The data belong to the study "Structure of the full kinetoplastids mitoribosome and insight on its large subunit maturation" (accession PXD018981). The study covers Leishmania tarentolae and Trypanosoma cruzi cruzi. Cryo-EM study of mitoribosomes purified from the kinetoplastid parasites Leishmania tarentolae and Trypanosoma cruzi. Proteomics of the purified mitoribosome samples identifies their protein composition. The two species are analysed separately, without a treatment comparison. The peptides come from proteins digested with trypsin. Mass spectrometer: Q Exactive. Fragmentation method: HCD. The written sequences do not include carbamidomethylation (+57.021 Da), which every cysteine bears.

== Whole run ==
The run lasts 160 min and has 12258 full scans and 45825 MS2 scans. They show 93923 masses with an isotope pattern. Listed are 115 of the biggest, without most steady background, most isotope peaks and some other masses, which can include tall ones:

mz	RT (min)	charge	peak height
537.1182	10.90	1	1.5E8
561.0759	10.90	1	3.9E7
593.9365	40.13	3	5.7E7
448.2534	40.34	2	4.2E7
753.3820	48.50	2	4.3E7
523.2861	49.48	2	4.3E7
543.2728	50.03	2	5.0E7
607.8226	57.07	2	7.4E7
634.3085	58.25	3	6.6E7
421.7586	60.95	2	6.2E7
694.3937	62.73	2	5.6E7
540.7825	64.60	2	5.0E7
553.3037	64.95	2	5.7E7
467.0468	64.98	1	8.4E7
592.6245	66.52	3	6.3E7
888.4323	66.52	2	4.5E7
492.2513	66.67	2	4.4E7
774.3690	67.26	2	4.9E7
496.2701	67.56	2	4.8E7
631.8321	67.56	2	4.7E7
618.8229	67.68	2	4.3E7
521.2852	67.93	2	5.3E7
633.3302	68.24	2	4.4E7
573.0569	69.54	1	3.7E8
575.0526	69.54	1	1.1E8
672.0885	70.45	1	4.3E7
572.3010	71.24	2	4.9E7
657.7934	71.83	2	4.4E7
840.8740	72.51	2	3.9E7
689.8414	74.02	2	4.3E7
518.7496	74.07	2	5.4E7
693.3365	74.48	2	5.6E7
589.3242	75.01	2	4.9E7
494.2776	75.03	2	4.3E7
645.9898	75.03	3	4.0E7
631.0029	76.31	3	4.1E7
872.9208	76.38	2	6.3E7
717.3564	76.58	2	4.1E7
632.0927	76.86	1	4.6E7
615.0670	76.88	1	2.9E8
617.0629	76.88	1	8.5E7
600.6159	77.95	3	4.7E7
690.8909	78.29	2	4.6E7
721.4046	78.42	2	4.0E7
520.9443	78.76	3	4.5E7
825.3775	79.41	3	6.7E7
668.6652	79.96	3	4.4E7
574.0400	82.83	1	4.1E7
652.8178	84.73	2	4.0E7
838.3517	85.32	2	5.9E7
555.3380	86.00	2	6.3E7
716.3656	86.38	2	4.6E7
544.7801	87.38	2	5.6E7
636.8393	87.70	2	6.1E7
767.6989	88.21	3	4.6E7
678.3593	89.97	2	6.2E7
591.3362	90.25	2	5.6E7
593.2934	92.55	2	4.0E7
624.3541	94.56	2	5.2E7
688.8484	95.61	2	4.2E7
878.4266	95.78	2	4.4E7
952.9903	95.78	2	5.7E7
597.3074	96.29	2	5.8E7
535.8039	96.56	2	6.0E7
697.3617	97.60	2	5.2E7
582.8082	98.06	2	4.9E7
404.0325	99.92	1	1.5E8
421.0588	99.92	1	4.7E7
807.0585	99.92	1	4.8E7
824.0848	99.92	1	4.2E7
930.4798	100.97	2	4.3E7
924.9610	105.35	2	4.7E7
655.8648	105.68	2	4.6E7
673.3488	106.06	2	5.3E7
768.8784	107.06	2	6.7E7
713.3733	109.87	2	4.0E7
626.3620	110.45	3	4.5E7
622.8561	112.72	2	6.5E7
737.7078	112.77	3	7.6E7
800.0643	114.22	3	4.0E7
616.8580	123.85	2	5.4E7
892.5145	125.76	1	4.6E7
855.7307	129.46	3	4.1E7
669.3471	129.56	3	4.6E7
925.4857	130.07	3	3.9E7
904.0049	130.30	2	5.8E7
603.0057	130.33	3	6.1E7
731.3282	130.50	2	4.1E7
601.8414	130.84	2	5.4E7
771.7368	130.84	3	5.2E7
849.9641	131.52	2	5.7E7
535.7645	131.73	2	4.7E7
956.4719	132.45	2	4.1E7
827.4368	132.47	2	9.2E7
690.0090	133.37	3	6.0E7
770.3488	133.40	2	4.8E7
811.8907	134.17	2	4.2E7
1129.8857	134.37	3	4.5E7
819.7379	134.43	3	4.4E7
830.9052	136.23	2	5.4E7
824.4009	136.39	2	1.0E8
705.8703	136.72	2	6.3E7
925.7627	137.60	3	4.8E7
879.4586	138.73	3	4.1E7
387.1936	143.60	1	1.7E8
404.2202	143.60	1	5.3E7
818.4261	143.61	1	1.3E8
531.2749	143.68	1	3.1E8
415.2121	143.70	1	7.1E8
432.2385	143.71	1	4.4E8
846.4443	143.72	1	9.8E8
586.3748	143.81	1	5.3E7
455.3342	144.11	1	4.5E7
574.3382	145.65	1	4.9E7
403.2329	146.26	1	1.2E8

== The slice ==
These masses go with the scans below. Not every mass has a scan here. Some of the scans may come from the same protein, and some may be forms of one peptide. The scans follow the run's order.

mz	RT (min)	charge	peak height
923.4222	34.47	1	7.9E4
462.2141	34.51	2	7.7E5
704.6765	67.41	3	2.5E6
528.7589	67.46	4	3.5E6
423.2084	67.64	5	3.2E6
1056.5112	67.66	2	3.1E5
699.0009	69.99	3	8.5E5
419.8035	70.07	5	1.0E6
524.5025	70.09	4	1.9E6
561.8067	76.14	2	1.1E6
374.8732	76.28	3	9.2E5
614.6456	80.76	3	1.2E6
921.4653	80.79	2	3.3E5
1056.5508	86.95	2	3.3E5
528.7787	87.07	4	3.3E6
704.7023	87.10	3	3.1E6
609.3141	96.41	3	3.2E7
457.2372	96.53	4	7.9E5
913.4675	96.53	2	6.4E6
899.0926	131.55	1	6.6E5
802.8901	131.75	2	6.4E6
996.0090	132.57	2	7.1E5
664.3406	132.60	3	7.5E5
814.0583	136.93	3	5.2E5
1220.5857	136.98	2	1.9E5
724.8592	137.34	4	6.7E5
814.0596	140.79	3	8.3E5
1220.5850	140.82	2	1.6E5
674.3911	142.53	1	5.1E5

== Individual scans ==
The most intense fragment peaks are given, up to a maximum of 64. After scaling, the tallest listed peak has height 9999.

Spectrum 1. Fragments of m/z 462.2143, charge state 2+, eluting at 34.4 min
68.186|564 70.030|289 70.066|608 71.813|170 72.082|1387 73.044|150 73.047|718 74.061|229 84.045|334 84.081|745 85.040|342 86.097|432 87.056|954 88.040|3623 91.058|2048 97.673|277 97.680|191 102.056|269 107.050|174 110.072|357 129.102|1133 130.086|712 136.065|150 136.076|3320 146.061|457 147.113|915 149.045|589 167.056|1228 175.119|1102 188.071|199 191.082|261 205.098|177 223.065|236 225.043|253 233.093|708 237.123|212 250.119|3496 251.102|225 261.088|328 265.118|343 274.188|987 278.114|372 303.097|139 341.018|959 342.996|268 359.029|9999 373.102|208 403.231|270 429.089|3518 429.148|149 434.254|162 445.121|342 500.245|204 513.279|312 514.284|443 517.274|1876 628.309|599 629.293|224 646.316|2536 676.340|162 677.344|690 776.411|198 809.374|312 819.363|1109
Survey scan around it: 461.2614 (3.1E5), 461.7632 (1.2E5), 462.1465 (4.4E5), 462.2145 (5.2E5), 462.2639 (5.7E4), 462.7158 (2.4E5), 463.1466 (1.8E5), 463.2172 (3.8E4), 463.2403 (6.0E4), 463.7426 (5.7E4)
Best match: NYENEVR (99%)
From: Uncharacterized protein (LtaPh_2719700, A0A640KKQ5)
Assignments: {"Imm-V": 72.082, "Imm-E-H2O": 84.045, "a1": 87.056, "Imm-E": 102.056, "Imm-Y": 136.076, "y1": 175.119, "a2": 250.119, "b2-NH3": 261.088, "y2": 274.188, "b2": 278.114, "y3": 403.231, "y4-NH3": 500.245, "y4": 517.274, "y5-H2O": 628.309, "y5-NH3": 629.293, "y5": 646.316, "y6": 809.374}

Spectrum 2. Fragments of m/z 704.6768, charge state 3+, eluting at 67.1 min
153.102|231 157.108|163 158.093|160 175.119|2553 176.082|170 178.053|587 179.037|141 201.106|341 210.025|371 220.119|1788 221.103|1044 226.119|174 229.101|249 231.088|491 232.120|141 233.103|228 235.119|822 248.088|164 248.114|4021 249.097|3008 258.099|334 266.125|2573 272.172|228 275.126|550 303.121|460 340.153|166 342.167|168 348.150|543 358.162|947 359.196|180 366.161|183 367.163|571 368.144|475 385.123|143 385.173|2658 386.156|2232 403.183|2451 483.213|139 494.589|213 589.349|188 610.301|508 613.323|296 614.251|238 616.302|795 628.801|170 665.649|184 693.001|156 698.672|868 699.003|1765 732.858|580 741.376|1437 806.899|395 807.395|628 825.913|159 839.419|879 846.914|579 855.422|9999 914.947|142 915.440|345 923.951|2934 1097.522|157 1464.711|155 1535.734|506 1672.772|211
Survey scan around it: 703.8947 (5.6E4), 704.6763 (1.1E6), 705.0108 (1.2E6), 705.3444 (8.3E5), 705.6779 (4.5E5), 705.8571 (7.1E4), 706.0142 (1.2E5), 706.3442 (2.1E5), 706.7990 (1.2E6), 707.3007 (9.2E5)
Best match: QHHPMPQFNRPEVAMHR (90%)
From: Uncharacterized protein (LtaPh_2719700, A0A640KKQ5)
Assignments: {"y1-H2O": 157.108, "y1-NH3": 158.093, "y1": 175.119, "internal-PM-CO": 201.106, "internal-PQ": 226.119, "internal-PM": 229.101, "internal-HP": 235.119, "b2-H2O": 248.114, "b2-NH3": 249.097, "b2": 266.125, "internal-HH": 275.126, "internal-HPM": 366.161, "b3-H2O": 385.173, "b3-NH3": 386.156, "b3": 403.183, "b4-NH3": 483.213, "y5": 613.323, "b5-NH3": 614.251, "y15^3": 616.302, "prec-H2O^3": 698.672, "prec-NH3^3": 699.003, "y12-NH3^2": 732.858, "y12^2": 741.376, "y13^2": 806.899, "y13^2+i": 807.395, "y7": 839.419, "y14-NH3^2": 846.914, "y14^2": 855.422, "y15-H2O^2": 914.947, "y15-NH3^2": 915.440, "y15^2": 923.951, "y12-NH3": 1464.711}

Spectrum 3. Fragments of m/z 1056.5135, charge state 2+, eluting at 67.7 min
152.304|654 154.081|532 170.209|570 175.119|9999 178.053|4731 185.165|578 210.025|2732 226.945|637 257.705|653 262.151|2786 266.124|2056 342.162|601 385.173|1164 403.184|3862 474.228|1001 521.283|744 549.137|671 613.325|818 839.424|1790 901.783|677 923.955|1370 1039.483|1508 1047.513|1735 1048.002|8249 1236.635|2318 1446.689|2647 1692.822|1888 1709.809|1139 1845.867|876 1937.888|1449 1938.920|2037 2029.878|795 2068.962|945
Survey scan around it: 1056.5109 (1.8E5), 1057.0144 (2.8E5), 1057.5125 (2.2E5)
Same neutral mass as scan 2, in a different charge state. Shared peaks include scan 2's b2, b3, y1, y5, y7 and y15^2.
Best match: QHHPMPQFNRPEVAMHR (90%)
From: Uncharacterized protein (LtaPh_2719700, A0A640KKQ5)
Assignments: {"y1": 175.119, "b2": 266.124, "b3-H2O": 385.173, "b3": 403.184, "y5": 613.325, "y7": 839.424, "y15^2": 923.955, "prec-H2O^2": 1047.513, "prec-NH3^2": 1048.002, "y14-NH3": 1692.822, "y14": 1709.809, "b16": 1937.888}

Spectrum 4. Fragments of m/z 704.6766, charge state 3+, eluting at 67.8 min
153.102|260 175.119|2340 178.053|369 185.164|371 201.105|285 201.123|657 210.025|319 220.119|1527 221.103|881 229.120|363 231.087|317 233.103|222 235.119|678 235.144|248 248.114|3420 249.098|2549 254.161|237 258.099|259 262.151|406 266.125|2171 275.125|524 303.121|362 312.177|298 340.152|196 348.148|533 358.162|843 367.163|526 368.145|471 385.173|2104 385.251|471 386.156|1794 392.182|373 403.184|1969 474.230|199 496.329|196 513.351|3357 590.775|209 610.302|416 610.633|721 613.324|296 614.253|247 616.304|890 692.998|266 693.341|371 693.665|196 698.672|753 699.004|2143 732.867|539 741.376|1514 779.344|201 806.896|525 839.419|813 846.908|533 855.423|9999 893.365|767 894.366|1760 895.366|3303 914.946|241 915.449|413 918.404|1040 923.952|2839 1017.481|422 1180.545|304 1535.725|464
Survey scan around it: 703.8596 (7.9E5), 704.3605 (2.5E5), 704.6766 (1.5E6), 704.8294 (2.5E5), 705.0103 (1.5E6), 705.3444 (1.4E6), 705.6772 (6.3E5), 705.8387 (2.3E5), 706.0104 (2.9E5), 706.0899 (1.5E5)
The same precursor as scan 2. Shared peaks include scan 2's y1, y5, y7, y12^2, y13^2, y14^2, y15^2 and y15^3.
Best match: QHHPMPQFNRPEVAMHR (99%)
From: Uncharacterized protein (LtaPh_2719700, A0A640KKQ5)
Assignments: {"y1": 175.119, "internal-EV-CO": 201.123, "internal-EV": 229.120, "internal-HP": 235.119, "b2-H2O": 248.114, "b2-NH3": 249.098, "internal-RP": 254.161, "b2": 266.125, "internal-HH": 275.125, "y2": 312.177, "b3-H2O": 385.173, "b3-NH3": 386.156, "b3": 403.184, "y5": 613.324, "b5-NH3": 614.253, "y15^3": 616.304, "prec-H2O^3": 698.672, "prec-NH3^3": 699.004, "y12-NH3^2": 732.867, "y12^2": 741.376, "y13^2": 806.896, "y7": 839.419, "y14-NH3^2": 846.908, "y14^2": 855.423, "y15-H2O^2": 914.946, "y15-H2O^2+i": 915.449, "y15^2": 923.952}

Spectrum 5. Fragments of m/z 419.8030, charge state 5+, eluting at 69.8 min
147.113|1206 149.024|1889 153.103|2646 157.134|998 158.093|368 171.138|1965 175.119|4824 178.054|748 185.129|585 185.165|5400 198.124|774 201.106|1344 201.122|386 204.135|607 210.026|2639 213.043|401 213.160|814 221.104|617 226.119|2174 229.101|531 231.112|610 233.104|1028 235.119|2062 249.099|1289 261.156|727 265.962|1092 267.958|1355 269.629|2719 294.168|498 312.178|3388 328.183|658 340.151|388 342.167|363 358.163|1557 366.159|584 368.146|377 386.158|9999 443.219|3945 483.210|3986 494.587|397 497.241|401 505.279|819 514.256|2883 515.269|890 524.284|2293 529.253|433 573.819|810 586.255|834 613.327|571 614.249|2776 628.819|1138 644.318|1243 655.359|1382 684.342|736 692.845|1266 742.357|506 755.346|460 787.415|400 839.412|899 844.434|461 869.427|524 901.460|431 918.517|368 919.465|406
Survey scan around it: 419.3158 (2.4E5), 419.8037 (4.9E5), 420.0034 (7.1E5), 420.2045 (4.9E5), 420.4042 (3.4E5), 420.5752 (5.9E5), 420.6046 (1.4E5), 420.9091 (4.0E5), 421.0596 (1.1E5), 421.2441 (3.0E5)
Compared with scan 4, this peptide measures about 17.03 Da lighter. Shared peaks include scan 4's y1, y2, y5 and y7. Moved by the same mass: that scan's b2 to 249.099, b3 to 386.158.
Best match: [Gln->pyro-Glu]-QHHPMPQFNRPEVAMHR (99%)
From: Uncharacterized protein (LtaPh_2719700, A0A640KKQ5)
Assignments: {"y1-NH3": 158.093, "y1": 175.119, "internal-PQ-CO": 198.124, "internal-PM-CO": 201.106, "a2": 221.104, "internal-PQ": 226.119, "internal-PM": 229.101, "b4-H2O^2": 233.104, "internal-HP": 235.119, "b2": 249.099, "y2-H2O": 294.168, "y2": 312.178, "a3": 358.163, "internal-HPM": 366.159, "b3-H2O": 368.146, "b3": 386.158, "y3": 443.219, "b4": 483.210, "y12^3": 494.587, "y4": 514.256, "a5": 586.255, "y5": 613.327, "b5": 614.249, "y10^2": 628.819, "y11-NH3^2": 684.342, "y11^2": 692.845, "y7": 839.412}

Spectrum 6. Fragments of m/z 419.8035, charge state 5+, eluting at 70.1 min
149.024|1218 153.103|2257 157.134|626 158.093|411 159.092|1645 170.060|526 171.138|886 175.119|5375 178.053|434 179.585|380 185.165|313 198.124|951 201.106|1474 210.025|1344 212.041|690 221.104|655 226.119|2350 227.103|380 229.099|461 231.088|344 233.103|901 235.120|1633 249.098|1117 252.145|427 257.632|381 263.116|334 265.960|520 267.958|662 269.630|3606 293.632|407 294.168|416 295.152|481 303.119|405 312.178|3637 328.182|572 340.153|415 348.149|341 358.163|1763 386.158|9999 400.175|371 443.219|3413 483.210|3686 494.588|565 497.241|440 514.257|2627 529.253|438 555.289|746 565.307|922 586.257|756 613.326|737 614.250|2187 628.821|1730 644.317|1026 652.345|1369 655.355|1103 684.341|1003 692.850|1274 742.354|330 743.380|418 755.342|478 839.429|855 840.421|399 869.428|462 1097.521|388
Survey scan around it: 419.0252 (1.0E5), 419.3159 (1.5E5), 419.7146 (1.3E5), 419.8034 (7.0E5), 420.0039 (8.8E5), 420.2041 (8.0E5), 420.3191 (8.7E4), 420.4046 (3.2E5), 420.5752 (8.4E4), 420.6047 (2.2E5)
The same precursor as scan 5 and at about the same time. Shared peaks include scan 5's y2, y3, y4, y5, y7, y10^2, y11^2 and y12^3.
Best match: [Gln->pyro-Glu]-QHHPMPQFNRPEVAMHR (99%)
From: Uncharacterized protein (LtaPh_2719700, A0A640KKQ5)
Assignments: {"y1-NH3": 158.093, "y1": 175.119, "internal-PQ-CO": 198.124, "internal-PM-CO": 201.106, "a2": 221.104, "internal-PQ": 226.119, "internal-PE": 227.103, "internal-PM": 229.099, "b2-H2O": 231.088, "b4-H2O^2": 233.103, "internal-HP": 235.120, "b2": 249.098, "y4^2": 257.632, "y2-H2O": 294.168, "y2-NH3": 295.152, "y2": 312.178, "a3": 358.163, "b3": 386.158, "y3": 443.219, "b4": 483.210, "y12^3": 494.588, "y4": 514.257, "y9^2": 555.289, "a5": 586.257, "y5": 613.326, "b5": 614.250, "y10^2": 628.821, "y11-NH3^2": 684.341, "y11^2": 692.850, "y7": 839.429}

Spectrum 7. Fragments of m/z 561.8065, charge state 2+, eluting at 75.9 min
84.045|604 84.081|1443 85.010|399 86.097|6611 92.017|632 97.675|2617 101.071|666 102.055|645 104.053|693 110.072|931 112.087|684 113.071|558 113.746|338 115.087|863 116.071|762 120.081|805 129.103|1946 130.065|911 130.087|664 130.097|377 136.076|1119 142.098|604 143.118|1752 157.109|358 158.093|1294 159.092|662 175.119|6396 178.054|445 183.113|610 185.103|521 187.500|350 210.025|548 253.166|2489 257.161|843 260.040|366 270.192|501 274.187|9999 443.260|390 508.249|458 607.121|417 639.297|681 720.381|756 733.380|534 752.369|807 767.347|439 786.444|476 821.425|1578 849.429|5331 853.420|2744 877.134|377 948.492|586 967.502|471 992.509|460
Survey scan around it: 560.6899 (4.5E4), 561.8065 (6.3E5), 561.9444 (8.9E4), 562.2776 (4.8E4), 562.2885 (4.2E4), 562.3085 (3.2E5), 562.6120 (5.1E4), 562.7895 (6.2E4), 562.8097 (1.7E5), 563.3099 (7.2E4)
Best match: IRTYWEVR (99%)
From: Uncharacterized protein (LtaPh_2719700, A0A640KKQ5)
Assignments: {"Imm-E-H2O": 84.045, "Imm-L/I": 86.097, "Imm-E": 102.055, "Imm-R-NH3": 112.087, "Imm-Y": 136.076, "y1-H2O": 157.109, "y1-NH3": 158.093, "Imm-W": 159.092, "y1": 175.119, "b2-NH3": 253.166, "y2-NH3": 257.161, "b2": 270.192, "y2": 274.187, "b5": 720.381, "y5": 752.369, "a6": 821.425, "b6": 849.429, "y6": 853.420, "b7": 948.492}

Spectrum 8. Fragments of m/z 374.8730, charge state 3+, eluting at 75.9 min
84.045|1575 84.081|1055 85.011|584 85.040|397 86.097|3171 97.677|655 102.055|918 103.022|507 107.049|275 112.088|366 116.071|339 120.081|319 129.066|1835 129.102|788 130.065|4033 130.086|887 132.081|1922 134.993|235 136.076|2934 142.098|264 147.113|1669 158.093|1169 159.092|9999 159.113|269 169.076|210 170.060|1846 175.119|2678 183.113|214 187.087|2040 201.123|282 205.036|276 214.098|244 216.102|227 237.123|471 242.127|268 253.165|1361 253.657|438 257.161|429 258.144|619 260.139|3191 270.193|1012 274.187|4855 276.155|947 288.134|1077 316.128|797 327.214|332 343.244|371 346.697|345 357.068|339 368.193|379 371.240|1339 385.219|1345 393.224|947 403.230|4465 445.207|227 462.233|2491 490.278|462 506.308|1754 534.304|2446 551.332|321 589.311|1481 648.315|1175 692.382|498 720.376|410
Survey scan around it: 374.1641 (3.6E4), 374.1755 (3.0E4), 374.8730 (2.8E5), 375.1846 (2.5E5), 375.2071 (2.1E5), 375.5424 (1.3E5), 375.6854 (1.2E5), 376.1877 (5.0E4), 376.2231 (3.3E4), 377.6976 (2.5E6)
The same neutral mass as scan 7, in a different charge state and at about the same time. Recurring here: scan 7's b2, b5, y1 and y2.
Best match: IRTYWEVR (99%)
From: Uncharacterized protein (LtaPh_2719700, A0A640KKQ5)
Assignments: {"Imm-E-H2O": 84.045, "Imm-L/I": 86.097, "Imm-E": 102.055, "Imm-R-NH3": 112.088, "Imm-Y": 136.076, "y1-NH3": 158.093, "Imm-W": 159.092, "y1": 175.119, "b2-NH3": 253.165, "y2-NH3": 257.161, "b2": 270.193, "y2": 274.187, "internal-WE-CO": 288.134, "internal-WE": 316.128, "a3": 343.244, "b3": 371.240, "y3-H2O": 385.219, "y3": 403.230, "a4": 506.308, "b4": 534.304, "y4": 589.311, "b5": 720.376}

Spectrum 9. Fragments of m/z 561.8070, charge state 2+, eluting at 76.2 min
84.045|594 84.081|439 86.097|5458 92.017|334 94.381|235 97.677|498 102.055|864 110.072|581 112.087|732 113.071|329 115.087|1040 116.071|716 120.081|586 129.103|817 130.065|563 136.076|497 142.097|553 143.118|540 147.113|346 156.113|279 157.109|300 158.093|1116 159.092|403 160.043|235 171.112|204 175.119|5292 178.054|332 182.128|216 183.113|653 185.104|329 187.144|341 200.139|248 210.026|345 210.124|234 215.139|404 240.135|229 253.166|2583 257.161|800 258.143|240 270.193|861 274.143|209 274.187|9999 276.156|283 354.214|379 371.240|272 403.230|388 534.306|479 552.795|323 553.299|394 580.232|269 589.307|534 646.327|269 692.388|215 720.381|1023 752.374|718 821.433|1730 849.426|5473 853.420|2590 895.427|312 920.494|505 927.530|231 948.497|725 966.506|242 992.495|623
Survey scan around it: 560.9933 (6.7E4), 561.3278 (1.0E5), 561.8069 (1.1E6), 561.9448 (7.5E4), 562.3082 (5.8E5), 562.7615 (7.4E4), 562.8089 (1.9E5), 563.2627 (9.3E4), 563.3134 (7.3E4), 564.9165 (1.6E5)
Same precursor as scan 7 and at about the same time. The peaks in common include that scan's b2, b5, b6, b7, y1, y2, y5 and y6.
Best match: IRTYWEVR (99%)
From: Uncharacterized protein (LtaPh_2719700, A0A640KKQ5)
Assignments: {"Imm-E-H2O": 84.045, "Imm-L/I": 86.097, "Imm-E": 102.055, "Imm-R-NH3": 112.087, "Imm-Y": 136.076, "y1-H2O": 157.109, "y1-NH3": 158.093, "Imm-W": 159.092, "y1": 175.119, "b2-NH3": 253.166, "y2-NH3": 257.161, "b2": 270.193, "y2": 274.187, "b3-NH3": 354.214, "b3": 371.240, "y3": 403.230, "b4": 534.306, "y4": 589.307, "a5": 692.388, "b5": 720.381, "y5": 752.374, "a6": 821.433, "b6": 849.426, "y6": 853.420, "a7": 920.494, "b7": 948.497, "y7-NH3": 992.495}

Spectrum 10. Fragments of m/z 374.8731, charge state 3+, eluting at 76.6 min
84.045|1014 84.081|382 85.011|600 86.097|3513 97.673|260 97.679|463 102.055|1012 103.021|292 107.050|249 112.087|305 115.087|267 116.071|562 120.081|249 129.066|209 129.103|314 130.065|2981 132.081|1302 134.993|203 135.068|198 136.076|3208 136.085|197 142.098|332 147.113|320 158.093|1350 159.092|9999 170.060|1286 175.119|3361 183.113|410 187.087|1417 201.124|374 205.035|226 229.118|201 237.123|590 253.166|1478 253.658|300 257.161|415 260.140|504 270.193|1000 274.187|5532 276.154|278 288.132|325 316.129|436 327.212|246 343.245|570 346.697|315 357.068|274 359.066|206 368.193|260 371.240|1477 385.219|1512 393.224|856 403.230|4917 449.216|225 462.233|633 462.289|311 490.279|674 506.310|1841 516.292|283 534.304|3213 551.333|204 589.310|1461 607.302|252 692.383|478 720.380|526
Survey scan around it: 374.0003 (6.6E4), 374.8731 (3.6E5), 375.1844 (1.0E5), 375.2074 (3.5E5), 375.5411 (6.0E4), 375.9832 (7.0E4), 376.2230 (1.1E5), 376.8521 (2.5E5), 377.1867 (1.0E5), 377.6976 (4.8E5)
The same precursor as scan 8. The peaks in common include that scan's b2, b3, b4, b5, y1, y2, y3 and y4.
Best match: IRTYWEVR (99%)
From: Uncharacterized protein (LtaPh_2719700, A0A640KKQ5)
Assignments: {"Imm-E-H2O": 84.045, "Imm-L/I": 86.097, "Imm-E": 102.055, "Imm-R-NH3": 112.087, "Imm-Y": 136.076, "y1-NH3": 158.093, "Imm-W": 159.092, "y1": 175.119, "internal-EV-CO": 201.124, "internal-EV": 229.118, "b2-NH3": 253.166, "y2-NH3": 257.161, "b2": 270.193, "y2": 274.187, "internal-WE-CO": 288.132, "internal-WE": 316.129, "a3": 343.245, "b3": 371.240, "y3-H2O": 385.219, "y3": 403.230, "a4": 506.310, "b4-H2O": 516.292, "b4": 534.304, "y4": 589.310, "internal-RTYW": 607.302, "b5": 720.380}

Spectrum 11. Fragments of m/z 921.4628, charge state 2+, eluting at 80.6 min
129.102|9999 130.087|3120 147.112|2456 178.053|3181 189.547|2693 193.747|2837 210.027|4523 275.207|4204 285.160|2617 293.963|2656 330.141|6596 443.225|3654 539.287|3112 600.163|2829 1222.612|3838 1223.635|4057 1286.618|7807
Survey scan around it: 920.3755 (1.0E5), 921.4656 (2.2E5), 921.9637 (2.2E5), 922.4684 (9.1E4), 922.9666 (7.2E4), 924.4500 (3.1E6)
Best match: NSAGLLPSHM[Oxidation]WEIDKK (90%)
From: Uncharacterized protein (LtaPh_2719700, A0A640KKQ5)
Assignments: {"y1-H2O": 129.102, "y1-NH3": 130.087, "y1": 147.112, "y2": 275.207, "b4": 330.141, "b5": 443.225, "b6-NH3": 539.287, "y10-CH4SO": 1222.612, "y10": 1286.618}

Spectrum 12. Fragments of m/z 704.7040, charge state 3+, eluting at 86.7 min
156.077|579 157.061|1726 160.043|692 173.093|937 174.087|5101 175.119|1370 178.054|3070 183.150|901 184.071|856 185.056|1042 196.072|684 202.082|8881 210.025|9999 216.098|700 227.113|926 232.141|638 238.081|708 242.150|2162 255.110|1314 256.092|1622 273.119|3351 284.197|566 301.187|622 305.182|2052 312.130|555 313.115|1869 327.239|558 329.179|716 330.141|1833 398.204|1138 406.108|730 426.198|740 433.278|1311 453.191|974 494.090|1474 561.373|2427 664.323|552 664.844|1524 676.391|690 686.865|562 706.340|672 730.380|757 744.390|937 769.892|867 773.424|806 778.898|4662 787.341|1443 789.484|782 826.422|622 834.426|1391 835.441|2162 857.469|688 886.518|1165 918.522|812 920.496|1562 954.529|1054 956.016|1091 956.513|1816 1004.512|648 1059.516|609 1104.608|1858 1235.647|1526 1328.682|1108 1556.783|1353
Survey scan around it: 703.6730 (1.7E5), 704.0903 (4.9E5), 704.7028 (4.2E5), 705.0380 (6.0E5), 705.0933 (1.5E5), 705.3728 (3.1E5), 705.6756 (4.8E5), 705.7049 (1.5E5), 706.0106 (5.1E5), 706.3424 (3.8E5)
Best match: NSAGLLPSHMWEIDKKTGK (99%)
From: Uncharacterized protein (LtaPh_2719700, A0A640KKQ5)
Assignments: {"a2": 174.087, "b2-H2O": 184.071, "b2-NH3": 185.056, "b2": 202.082, "internal-SAG": 216.098, "internal-AGL": 242.150, "b3-H2O": 255.110, "b3-NH3": 256.092, "b3": 273.119, "internal-GLL": 284.197, "y3": 305.182, "b4-H2O": 312.130, "b4-NH3": 313.115, "b4": 330.141, "b5-NH3": 426.198, "y4": 433.278, "internal-PSHM": 453.191, "y5": 561.373, "y6": 676.391, "y11^2": 686.865, "y12^2": 730.380, "y13-H2O^2": 769.892, "y13^2": 778.898, "y7": 789.484, "y14^2": 835.441, "y8": 918.522, "y16^2": 920.496, "y17^2": 956.016, "y17^2+i": 956.513, "y9": 1104.608, "y10": 1235.647, "y13": 1556.783}

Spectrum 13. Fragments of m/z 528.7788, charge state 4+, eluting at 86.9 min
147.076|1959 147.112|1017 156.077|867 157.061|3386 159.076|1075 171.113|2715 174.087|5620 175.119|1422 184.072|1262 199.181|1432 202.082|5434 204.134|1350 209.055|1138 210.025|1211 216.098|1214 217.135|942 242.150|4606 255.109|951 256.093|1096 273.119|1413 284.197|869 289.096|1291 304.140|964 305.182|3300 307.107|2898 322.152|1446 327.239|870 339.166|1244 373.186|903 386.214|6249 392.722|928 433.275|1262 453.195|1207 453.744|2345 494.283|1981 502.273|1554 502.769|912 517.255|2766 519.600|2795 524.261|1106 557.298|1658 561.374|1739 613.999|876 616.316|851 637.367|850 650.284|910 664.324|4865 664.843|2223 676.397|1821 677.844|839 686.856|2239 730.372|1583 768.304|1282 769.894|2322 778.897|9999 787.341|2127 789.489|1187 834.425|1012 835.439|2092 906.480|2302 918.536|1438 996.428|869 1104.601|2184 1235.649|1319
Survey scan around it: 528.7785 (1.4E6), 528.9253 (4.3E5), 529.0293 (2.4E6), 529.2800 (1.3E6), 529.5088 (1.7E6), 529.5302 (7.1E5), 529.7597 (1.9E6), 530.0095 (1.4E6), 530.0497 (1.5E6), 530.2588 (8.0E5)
Same neutral mass as scan 12, at another charge and at about the same time. The peaks in common include scan 12's y7, y8, y9, y10, y11^2, y12^2, y13^2 and y14^2.
Best match: NSAGLLPSHMWEIDKKTGK (99%)
From: Uncharacterized protein (LtaPh_2719700, A0A640KKQ5)
Assignments: {"y1": 147.112, "internal-SA": 159.076, "internal-GL": 171.113, "a2": 174.087, "b2-H2O": 184.072, "b2": 202.082, "y2": 204.134, "internal-SAG": 216.098, "internal-AGL": 242.150, "b3-H2O": 255.109, "b3-NH3": 256.093, "b3": 273.119, "internal-GLL": 284.197, "internal-PSH-H2O": 304.140, "y3": 305.182, "internal-PSH": 322.152, "y4": 433.275, "internal-PSHM": 453.195, "y13^3": 519.600, "y14^3": 557.298, "y5": 561.374, "y16^3": 613.999, "y6": 676.397, "y11-H2O^2": 677.844, "y11^2": 686.856, "y12^2": 730.372, "y13-H2O^2": 769.894, "y13^2": 778.897, "y7": 789.489, "y14^2": 835.439, "y8": 918.536, "y9": 1104.601, "y10": 1235.649}
Apparently also in the isolation window: KGMMAMHPPGKDGIFMPNR (4+), giving y1 175.119, y3 386.214, y4 517.255, b6 650.284, y5 664.324, b7 787.341, y7 834.425

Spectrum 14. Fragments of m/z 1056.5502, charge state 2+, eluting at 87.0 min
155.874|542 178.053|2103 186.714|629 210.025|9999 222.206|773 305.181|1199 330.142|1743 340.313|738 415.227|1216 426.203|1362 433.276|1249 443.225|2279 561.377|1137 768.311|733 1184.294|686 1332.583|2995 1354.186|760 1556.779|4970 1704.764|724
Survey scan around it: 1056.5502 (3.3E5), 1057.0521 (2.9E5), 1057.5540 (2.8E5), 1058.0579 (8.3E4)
The same neutral mass as scan 13, at another charge and at about the same time. The peaks in common include that scan's y3, y4 and y5.
Best match: NSAGLLPSHMWEIDKKTGK (90%)
From: Uncharacterized protein (LtaPh_2719700, A0A640KKQ5)
Assignments: {"y3": 305.181, "b4": 330.142, "a5": 415.227, "b5-NH3": 426.203, "y4": 433.276, "b5": 443.225, "y5": 561.377, "internal-PSHMWE": 768.311, "y13": 1556.779}

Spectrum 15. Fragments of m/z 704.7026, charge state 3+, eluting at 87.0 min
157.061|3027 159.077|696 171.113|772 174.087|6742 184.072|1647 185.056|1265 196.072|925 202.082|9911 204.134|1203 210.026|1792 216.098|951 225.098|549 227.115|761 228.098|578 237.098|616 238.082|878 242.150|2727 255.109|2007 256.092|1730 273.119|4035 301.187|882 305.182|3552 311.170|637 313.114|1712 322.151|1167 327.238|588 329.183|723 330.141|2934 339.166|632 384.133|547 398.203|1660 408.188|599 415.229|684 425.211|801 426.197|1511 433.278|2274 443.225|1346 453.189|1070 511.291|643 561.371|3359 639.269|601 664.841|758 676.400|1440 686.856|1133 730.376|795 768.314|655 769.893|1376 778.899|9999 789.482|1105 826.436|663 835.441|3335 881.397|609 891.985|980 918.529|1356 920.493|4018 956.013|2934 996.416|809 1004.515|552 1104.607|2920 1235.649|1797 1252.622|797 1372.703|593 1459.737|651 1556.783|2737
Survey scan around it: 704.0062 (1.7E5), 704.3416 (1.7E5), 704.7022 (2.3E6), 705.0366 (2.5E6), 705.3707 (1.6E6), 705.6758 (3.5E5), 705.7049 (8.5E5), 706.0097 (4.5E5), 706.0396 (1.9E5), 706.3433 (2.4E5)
The same neutral mass as scan 14, in a different charge state and at about the same time. Shared peaks include that scan's b4, b5, y3, y4, y5 and y13.
Best match: NSAGLLPSHMWEIDKKTGK (99%)
From: Uncharacterized protein (LtaPh_2719700, A0A640KKQ5)
Assignments: {"internal-SA": 159.077, "internal-GL": 171.113, "a2": 174.087, "b2-H2O": 184.072, "b2-NH3": 185.056, "b2": 202.082, "y2": 204.134, "internal-SAG": 216.098, "internal-SH": 225.098, "internal-AGL": 242.150, "b3-H2O": 255.109, "b3-NH3": 256.092, "b3": 273.119, "y3": 305.182, "b4-NH3": 313.114, "internal-PSH": 322.151, "internal-SAGL": 329.183, "b4": 330.141, "a5": 415.229, "b5-H2O": 425.211, "b5-NH3": 426.197, "y4": 433.278, "b5": 443.225, "internal-PSHM": 453.189, "y5": 561.371, "internal-PSHMW": 639.269, "y6": 676.400, "y11^2": 686.856, "y12^2": 730.376, "internal-PSHMWE": 768.314, "y13-H2O^2": 769.893, "y13^2": 778.899, "y7": 789.482, "y14-H2O^2": 826.436, "y14^2": 835.441, "y15^2": 891.985, "y8": 918.529, "y16^2": 920.493, "y17^2": 956.013, "y9": 1104.607, "y10": 1235.649, "y11": 1372.703, "y12": 1459.737, "y13": 1556.783}

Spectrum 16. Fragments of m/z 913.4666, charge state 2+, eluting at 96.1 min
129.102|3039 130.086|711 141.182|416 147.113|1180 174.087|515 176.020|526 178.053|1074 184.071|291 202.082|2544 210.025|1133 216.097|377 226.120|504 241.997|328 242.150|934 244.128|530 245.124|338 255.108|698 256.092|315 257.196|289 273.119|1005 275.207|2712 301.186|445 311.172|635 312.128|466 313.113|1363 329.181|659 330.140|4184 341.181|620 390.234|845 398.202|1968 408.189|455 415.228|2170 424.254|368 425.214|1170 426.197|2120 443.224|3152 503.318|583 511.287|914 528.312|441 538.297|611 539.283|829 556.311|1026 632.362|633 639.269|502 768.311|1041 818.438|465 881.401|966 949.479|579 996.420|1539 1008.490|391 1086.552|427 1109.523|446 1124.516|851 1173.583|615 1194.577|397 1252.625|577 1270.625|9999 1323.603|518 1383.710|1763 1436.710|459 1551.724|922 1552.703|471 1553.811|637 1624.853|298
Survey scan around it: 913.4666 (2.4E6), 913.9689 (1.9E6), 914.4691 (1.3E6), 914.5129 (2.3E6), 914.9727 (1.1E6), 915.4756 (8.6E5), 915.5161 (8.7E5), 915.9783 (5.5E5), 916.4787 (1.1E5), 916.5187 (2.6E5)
Compared with scan 11, the neutral mass is about 15.99 Da lighter. The peaks in common include that scan's b4, b5, y1 and y2. Shifted by that mass: scan 11's y10 to 1270.625.
Best match: NSAGLLPSHMWEIDKK (99%)
From: Uncharacterized protein (LtaPh_2719700, A0A640KKQ5)
Assignments: {"y1-H2O": 129.102, "y1-NH3": 130.086, "y1": 147.113, "a2": 174.087, "b2-H2O": 184.071, "b2": 202.082, "internal-SAG": 216.097, "internal-AGL": 242.150, "internal-DK": 244.128, "a3": 245.124, "b3-H2O": 255.108, "b3-NH3": 256.092, "y2-H2O": 257.196, "b3": 273.119, "y2": 275.207, "b4-H2O": 312.128, "b4-NH3": 313.113, "internal-SAGL": 329.181, "b4": 330.140, "y3": 390.234, "a5": 415.228, "b5-H2O": 425.214, "b5-NH3": 426.197, "b5": 443.224, "y4": 503.318, "a6": 528.312, "b6-H2O": 538.297, "b6-NH3": 539.283, "b6": 556.311, "y5": 632.362, "internal-PSHMW": 639.269, "internal-PSHMWE": 768.311, "y6": 818.438, "y7": 949.479, "b10": 1008.490, "y9": 1173.583, "b11": 1194.577, "y10-H2O": 1252.625, "y10": 1270.625, "b12": 1323.603, "y11": 1383.710, "b13": 1436.710, "b14": 1551.724, "y13": 1553.811, "y14": 1624.853}

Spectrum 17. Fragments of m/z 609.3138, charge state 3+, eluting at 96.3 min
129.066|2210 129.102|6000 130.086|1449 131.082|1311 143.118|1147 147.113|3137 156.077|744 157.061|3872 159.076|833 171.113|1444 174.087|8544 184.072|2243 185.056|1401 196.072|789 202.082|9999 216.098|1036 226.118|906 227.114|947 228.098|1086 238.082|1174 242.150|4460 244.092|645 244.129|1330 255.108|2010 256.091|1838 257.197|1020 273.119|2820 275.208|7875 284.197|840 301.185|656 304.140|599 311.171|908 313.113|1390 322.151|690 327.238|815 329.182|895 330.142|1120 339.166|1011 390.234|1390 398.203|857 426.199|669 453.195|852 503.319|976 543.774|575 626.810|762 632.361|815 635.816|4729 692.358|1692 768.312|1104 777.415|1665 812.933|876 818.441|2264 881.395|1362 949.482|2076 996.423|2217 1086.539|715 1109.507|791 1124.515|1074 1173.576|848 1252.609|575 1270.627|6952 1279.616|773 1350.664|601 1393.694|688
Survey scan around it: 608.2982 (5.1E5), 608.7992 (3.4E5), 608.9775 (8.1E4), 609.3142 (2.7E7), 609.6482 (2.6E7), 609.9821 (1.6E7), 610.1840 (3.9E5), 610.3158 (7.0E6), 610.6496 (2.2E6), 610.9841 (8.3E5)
The same neutral mass as scan 16, in a different charge state and at about the same time. Shared peaks include that scan's y2, y3, y4, y5, y6, y7, y9 and y10.
Best match: NSAGLLPSHMWEIDKK (99%)
From: Uncharacterized protein (LtaPh_2719700, A0A640KKQ5)
Assignments: {"internal-AG": 129.066, "y1-H2O": 129.102, "y1-NH3": 130.086, "internal-SA-CO": 131.082, "internal-GL-CO": 143.118, "y1": 147.113, "internal-SA": 159.076, "internal-GL": 171.113, "a2": 174.087, "b2-H2O": 184.072, "b2-NH3": 185.056, "b2": 202.082, "internal-SAG": 216.098, "internal-AGL": 242.150, "internal-DK": 244.129, "b3-H2O": 255.108, "b3-NH3": 256.091, "y2-H2O": 257.197, "b3": 273.119, "y2": 275.208, "internal-GLL": 284.197, "internal-PSH-H2O": 304.140, "b4-NH3": 313.113, "internal-PSH": 322.151, "internal-SAGL": 329.182, "b4": 330.142, "y3": 390.234, "b5-NH3": 426.199, "internal-PSHM": 453.195, "y4": 503.319, "y8^2": 543.774, "y10-H2O^2": 626.810, "y5": 632.361, "y10^2": 635.816, "y11^2": 692.358, "internal-PSHMWE": 768.312, "y13^2": 777.415, "y14^2": 812.933, "y6": 818.441, "y7": 949.482, "y8": 1086.539, "y9": 1173.576, "y10-H2O": 1252.609, "y10": 1270.627}

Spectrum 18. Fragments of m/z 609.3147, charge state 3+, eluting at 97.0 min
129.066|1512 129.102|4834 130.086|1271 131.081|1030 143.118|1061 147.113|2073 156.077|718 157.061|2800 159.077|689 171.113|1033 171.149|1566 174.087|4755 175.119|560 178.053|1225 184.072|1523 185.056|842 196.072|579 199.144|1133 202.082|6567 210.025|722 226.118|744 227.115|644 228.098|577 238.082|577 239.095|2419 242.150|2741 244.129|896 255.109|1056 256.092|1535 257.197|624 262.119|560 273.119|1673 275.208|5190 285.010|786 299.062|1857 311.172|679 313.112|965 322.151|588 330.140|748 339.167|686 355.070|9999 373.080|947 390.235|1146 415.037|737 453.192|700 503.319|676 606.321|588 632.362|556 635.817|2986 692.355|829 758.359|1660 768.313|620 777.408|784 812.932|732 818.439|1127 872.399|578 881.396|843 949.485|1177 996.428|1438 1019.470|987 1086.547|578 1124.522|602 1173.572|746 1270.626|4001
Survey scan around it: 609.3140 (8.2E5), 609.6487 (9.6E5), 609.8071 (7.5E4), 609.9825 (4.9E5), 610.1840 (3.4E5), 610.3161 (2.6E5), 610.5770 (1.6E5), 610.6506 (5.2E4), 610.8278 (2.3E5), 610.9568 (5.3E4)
Same precursor as scan 17. Recurring here: scan 17's y7, y8, y9, y10, y10^2, y11^2, y13^2 and y14^2.
Best match: NSAGLLPSHMWEIDKK (99%)
From: Uncharacterized protein (LtaPh_2719700, A0A640KKQ5)
Assignments: {"internal-AG": 129.066, "y1-H2O": 129.102, "y1-NH3": 130.086, "internal-SA-CO": 131.081, "internal-GL-CO": 143.118, "y1": 147.113, "internal-SA": 159.077, "internal-GL": 171.113, "a2": 174.087, "b2-H2O": 184.072, "b2-NH3": 185.056, "b2": 202.082, "internal-AGL": 242.150, "internal-DK": 244.129, "b3-H2O": 255.109, "b3-NH3": 256.092, "y2-H2O": 257.197, "b3": 273.119, "y2": 275.208, "b4-NH3": 313.112, "internal-PSH": 322.151, "b4": 330.140, "y3": 390.235, "internal-PSHM": 453.192, "y4": 503.319, "y5": 632.362, "y10^2": 635.817, "y11^2": 692.355, "internal-PSHMWE": 768.313, "y13^2": 777.408, "y14^2": 812.932, "y6": 818.439, "y7": 949.485, "y8": 1086.547, "y9": 1173.572, "y10": 1270.626}

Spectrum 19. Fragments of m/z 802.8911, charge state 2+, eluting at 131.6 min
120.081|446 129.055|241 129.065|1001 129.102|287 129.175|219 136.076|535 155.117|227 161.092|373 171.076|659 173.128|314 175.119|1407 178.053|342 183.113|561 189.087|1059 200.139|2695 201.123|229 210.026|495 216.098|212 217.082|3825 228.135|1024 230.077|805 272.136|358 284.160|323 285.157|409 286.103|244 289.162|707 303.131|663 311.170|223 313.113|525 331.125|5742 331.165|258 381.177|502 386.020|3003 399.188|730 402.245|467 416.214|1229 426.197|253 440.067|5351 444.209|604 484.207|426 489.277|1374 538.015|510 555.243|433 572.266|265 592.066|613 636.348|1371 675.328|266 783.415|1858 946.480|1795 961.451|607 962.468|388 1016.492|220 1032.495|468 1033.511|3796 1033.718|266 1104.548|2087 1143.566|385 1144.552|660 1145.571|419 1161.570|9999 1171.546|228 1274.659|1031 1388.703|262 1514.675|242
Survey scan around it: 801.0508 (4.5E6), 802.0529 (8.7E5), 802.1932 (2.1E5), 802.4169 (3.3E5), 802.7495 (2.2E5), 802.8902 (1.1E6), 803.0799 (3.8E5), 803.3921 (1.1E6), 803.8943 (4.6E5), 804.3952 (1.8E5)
Best match: TDNIGASYFFSLNR (99%)
From: Uncharacterized protein (LtaPh_2719700, A0A640KKQ5)
Assignments: {"Imm-F": 120.081, "internal-GA": 129.065, "Imm-Y": 136.076, "internal-SL-CO": 173.128, "y1": 175.119, "internal-SL-H2O": 183.113, "a2": 189.087, "internal-NI-CO": 200.139, "internal-SL": 201.123, "internal-GAS": 216.098, "b2": 217.082, "internal-NI": 228.135, "internal-DN": 230.077, "y2-NH3": 272.136, "internal-NIG": 285.157, "y2": 289.162, "a3": 303.131, "b3-H2O": 313.113, "b3": 331.125, "y3": 402.245, "a4": 416.214, "b4-H2O": 426.197, "b4": 444.209, "b5-NH3": 484.207, "y4": 489.277, "b6-NH3": 555.243, "b6": 572.266, "y5": 636.348, "y6": 783.415, "y7": 946.480, "y8-NH3": 1016.492, "y8": 1033.511, "y9": 1104.548, "y10-H2O": 1143.566, "y10-NH3": 1144.552, "y10": 1161.570, "y11": 1274.659, "y12": 1388.703}

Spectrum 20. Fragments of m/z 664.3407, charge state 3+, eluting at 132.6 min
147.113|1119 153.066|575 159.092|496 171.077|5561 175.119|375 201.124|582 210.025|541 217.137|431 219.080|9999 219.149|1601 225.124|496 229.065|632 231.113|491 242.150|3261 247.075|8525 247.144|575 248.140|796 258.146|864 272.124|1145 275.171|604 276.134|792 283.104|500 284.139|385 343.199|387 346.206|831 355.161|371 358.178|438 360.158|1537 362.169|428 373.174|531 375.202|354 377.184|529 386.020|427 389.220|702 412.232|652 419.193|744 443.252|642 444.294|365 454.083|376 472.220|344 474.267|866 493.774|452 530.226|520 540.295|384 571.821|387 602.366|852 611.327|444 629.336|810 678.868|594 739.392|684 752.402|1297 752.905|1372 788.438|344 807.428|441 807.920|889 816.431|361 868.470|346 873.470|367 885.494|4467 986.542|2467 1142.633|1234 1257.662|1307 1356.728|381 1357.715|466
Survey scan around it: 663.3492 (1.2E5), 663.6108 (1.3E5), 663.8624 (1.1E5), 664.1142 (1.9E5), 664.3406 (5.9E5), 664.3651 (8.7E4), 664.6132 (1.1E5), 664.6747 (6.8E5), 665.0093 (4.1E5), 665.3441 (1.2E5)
Best match: DMLQFVDGVTPWKQAQK (99%)
From: Uncharacterized protein (LtaPh_2719700, A0A640KKQ5)
Assignments: {"y1": 147.113, "Imm-W": 159.092, "internal-VT": 201.124, "a2": 219.080, "internal-FV-CO": 219.149, "b2-H2O": 229.065, "internal-LQ": 242.150, "b2": 247.075, "internal-FV": 247.144, "internal-QF-CO": 248.140, "y2-NH3": 258.146, "internal-VDG": 272.124, "y2": 275.171, "internal-QF": 276.134, "internal-PW": 284.139, "y3": 346.206, "b3": 360.158, "internal-FVD": 362.169, "internal-DGVT": 373.174, "internal-QFV": 375.202, "internal-LQF": 389.220, "internal-PWK": 412.232, "internal-FVDG": 419.193, "y7^2": 443.252, "y4": 474.267, "y8^2": 493.774, "internal-PWKQ": 540.295, "y10^2": 571.821, "y5": 602.366, "internal-PWKQA": 611.327, "y11^2": 629.336, "y12^2": 678.868, "internal-PWKQAQ": 739.392, "y13^2": 752.402, "y13^2+i": 752.905, "y6": 788.438, "y14-H2O^2": 807.428, "y14-NH3^2": 807.920, "y14^2": 816.431, "y7-NH3": 868.470, "y7": 885.494, "y8": 986.542, "y10": 1142.633, "y11": 1257.662, "y12": 1356.728}

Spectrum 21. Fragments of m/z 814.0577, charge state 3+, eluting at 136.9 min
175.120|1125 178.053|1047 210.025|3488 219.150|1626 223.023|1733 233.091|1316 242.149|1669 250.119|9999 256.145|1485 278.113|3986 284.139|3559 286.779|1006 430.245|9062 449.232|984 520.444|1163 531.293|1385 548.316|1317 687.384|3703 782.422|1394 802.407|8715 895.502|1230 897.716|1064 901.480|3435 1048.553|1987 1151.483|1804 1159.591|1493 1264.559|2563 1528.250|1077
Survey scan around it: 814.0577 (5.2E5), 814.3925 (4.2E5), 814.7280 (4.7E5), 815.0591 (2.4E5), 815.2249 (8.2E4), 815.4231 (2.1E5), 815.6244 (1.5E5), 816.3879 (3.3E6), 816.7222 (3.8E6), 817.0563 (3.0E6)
Best match: NYENEVRDMLQFVDGVTPWK (90%)
From: Uncharacterized protein (LtaPh_2719700, A0A640KKQ5)
Assignments: {"internal-LQ": 242.149, "a2": 250.119, "internal-PW-CO": 256.145, "b2": 278.113, "internal-PW": 284.139, "y3": 430.245, "y4": 531.293, "y6": 687.384, "y7": 802.407, "y8": 901.480, "y9": 1048.553, "b9": 1151.483, "y10-NH3": 1159.591, "b10": 1264.559}

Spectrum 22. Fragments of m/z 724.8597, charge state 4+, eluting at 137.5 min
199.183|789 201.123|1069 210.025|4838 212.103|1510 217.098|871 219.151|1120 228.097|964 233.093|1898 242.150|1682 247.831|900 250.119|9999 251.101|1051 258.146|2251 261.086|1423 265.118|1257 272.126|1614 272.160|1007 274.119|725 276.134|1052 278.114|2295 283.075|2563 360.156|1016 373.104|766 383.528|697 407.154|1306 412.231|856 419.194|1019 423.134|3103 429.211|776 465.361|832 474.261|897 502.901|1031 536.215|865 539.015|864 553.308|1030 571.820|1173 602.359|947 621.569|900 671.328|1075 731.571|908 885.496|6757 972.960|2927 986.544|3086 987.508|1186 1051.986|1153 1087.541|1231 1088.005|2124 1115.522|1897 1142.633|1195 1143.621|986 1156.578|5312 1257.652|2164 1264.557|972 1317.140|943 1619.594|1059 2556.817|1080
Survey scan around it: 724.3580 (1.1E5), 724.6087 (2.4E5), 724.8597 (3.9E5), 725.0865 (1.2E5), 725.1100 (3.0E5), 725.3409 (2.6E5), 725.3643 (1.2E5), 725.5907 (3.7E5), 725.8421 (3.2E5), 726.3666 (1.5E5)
Best match: NYENEVRDMLQFVDGVTPWKQAQK selected as M+1 (90%)
From: Uncharacterized protein (LtaPh_2719700, A0A640KKQ5)
Assignments: {"a2": 250.119, "y2-NH3": 258.146, "b2-NH3": 261.086, "internal-VDG": 272.126, "b2": 278.114, "internal-DML": 360.156, "b3": 407.154, "internal-PWK": 412.231, "internal-FVDG": 419.194, "y4": 474.261, "y10^2": 571.820, "y5": 602.359, "y7": 885.496, "y8": 986.544, "y17-NH3^2": 987.508, "y10": 1142.633, "y11": 1257.652, "b10": 1264.557}

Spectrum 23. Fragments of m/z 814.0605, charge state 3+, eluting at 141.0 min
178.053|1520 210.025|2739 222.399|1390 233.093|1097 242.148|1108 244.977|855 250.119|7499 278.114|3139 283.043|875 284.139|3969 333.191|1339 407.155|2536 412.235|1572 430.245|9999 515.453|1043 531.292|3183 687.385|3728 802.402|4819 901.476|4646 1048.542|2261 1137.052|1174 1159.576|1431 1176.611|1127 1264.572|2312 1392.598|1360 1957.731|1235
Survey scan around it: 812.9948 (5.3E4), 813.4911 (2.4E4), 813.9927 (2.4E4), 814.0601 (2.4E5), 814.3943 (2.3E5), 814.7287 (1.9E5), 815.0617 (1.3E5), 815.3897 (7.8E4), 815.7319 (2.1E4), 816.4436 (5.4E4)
Same precursor as scan 21, but 4 min later. Shared peaks include scan 21's b2, b10, y3, y4, y6, y7, y8 and y9.
Best match: NYENEVRDMLQFVDGVTPWK (99%)
From: Uncharacterized protein (LtaPh_2719700, A0A640KKQ5)
Assignments: {"internal-LQ": 242.148, "a2": 250.119, "b2": 278.114, "internal-PW": 284.139, "y2": 333.191, "b3": 407.155, "y3-H2O": 412.235, "y3": 430.245, "y4": 531.292, "y6": 687.385, "y7": 802.402, "y8": 901.476, "y9": 1048.542, "y10-NH3": 1159.576, "y10": 1176.611, "b10": 1264.572, "b11": 1392.598}

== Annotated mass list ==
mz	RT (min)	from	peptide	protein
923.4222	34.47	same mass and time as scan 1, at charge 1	NYENEVR	Uncharacterized protein (A0A640KKQ5)
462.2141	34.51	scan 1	NYENEVR	Uncharacterized protein (A0A640KKQ5)
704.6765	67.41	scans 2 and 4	QHHPMPQFNRPEVAMHR	Uncharacterized protein (A0A640KKQ5)
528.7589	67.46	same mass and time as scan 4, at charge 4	QHHPMPQFNRPEVAMHR	Uncharacterized protein (A0A640KKQ5)
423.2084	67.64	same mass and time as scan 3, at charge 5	QHHPMPQFNRPEVAMHR	Uncharacterized protein (A0A640KKQ5)
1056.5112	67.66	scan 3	QHHPMPQFNRPEVAMHR	Uncharacterized protein (A0A640KKQ5)
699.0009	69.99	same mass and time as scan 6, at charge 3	[Gln->pyro-Glu]-QHHPMPQFNRPEVAMHR	Uncharacterized protein (A0A640KKQ5)
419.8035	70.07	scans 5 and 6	[Gln->pyro-Glu]-QHHPMPQFNRPEVAMHR	Uncharacterized protein (A0A640KKQ5)
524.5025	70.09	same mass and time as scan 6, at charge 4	[Gln->pyro-Glu]-QHHPMPQFNRPEVAMHR	Uncharacterized protein (A0A640KKQ5)
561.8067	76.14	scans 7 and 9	IRTYWEVR	Uncharacterized protein (A0A640KKQ5)
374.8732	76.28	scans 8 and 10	IRTYWEVR	Uncharacterized protein (A0A640KKQ5)
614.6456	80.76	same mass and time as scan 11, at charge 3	NSAGLLPSHM[Oxidation]WEIDKK	Uncharacterized protein (A0A640KKQ5)
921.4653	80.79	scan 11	NSAGLLPSHM[Oxidation]WEIDKK	Uncharacterized protein (A0A640KKQ5)
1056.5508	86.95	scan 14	NSAGLLPSHMWEIDKKTGK	Uncharacterized protein (A0A640KKQ5)
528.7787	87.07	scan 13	NSAGLLPSHMWEIDKKTGK	Uncharacterized protein (A0A640KKQ5)
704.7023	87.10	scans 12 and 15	NSAGLLPSHMWEIDKKTGK	Uncharacterized protein (A0A640KKQ5)
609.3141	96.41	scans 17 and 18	NSAGLLPSHMWEIDKK	Uncharacterized protein (A0A640KKQ5)
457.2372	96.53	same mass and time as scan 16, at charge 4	NSAGLLPSHMWEIDKK	Uncharacterized protein (A0A640KKQ5)
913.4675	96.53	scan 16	NSAGLLPSHMWEIDKK	Uncharacterized protein (A0A640KKQ5)
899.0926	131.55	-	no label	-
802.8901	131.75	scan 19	TDNIGASYFFSLNR	Uncharacterized protein (A0A640KKQ5)
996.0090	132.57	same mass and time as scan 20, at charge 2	DMLQFVDGVTPWKQAQK	Uncharacterized protein (A0A640KKQ5)
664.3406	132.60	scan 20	DMLQFVDGVTPWKQAQK	Uncharacterized protein (A0A640KKQ5)
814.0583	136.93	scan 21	NYENEVRDMLQFVDGVTPWK	Uncharacterized protein (A0A640KKQ5)
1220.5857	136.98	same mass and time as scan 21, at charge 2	NYENEVRDMLQFVDGVTPWK	Uncharacterized protein (A0A640KKQ5)
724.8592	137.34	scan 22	NYENEVRDMLQFVDGVTPWKQAQK selected as M+1	Uncharacterized protein (A0A640KKQ5)
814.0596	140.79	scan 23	NYENEVRDMLQFVDGVTPWK	Uncharacterized protein (A0A640KKQ5)
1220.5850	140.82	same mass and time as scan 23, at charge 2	NYENEVRDMLQFVDGVTPWK	Uncharacterized protein (A0A640KKQ5)
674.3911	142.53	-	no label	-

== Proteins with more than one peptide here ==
- Scans 1, 2, 3, 4, 5, 6, 7, 8, 9, 10, 11, 12, 13, 14, 15, 16, 17, 18, 19, 20, 21, 22 and 23: 9 peptides of Uncharacterized protein (LtaPh_2719700, A0A640KKQ5). These scans cover residues 1132-1145 and 1159-1226 of its 1249 residues.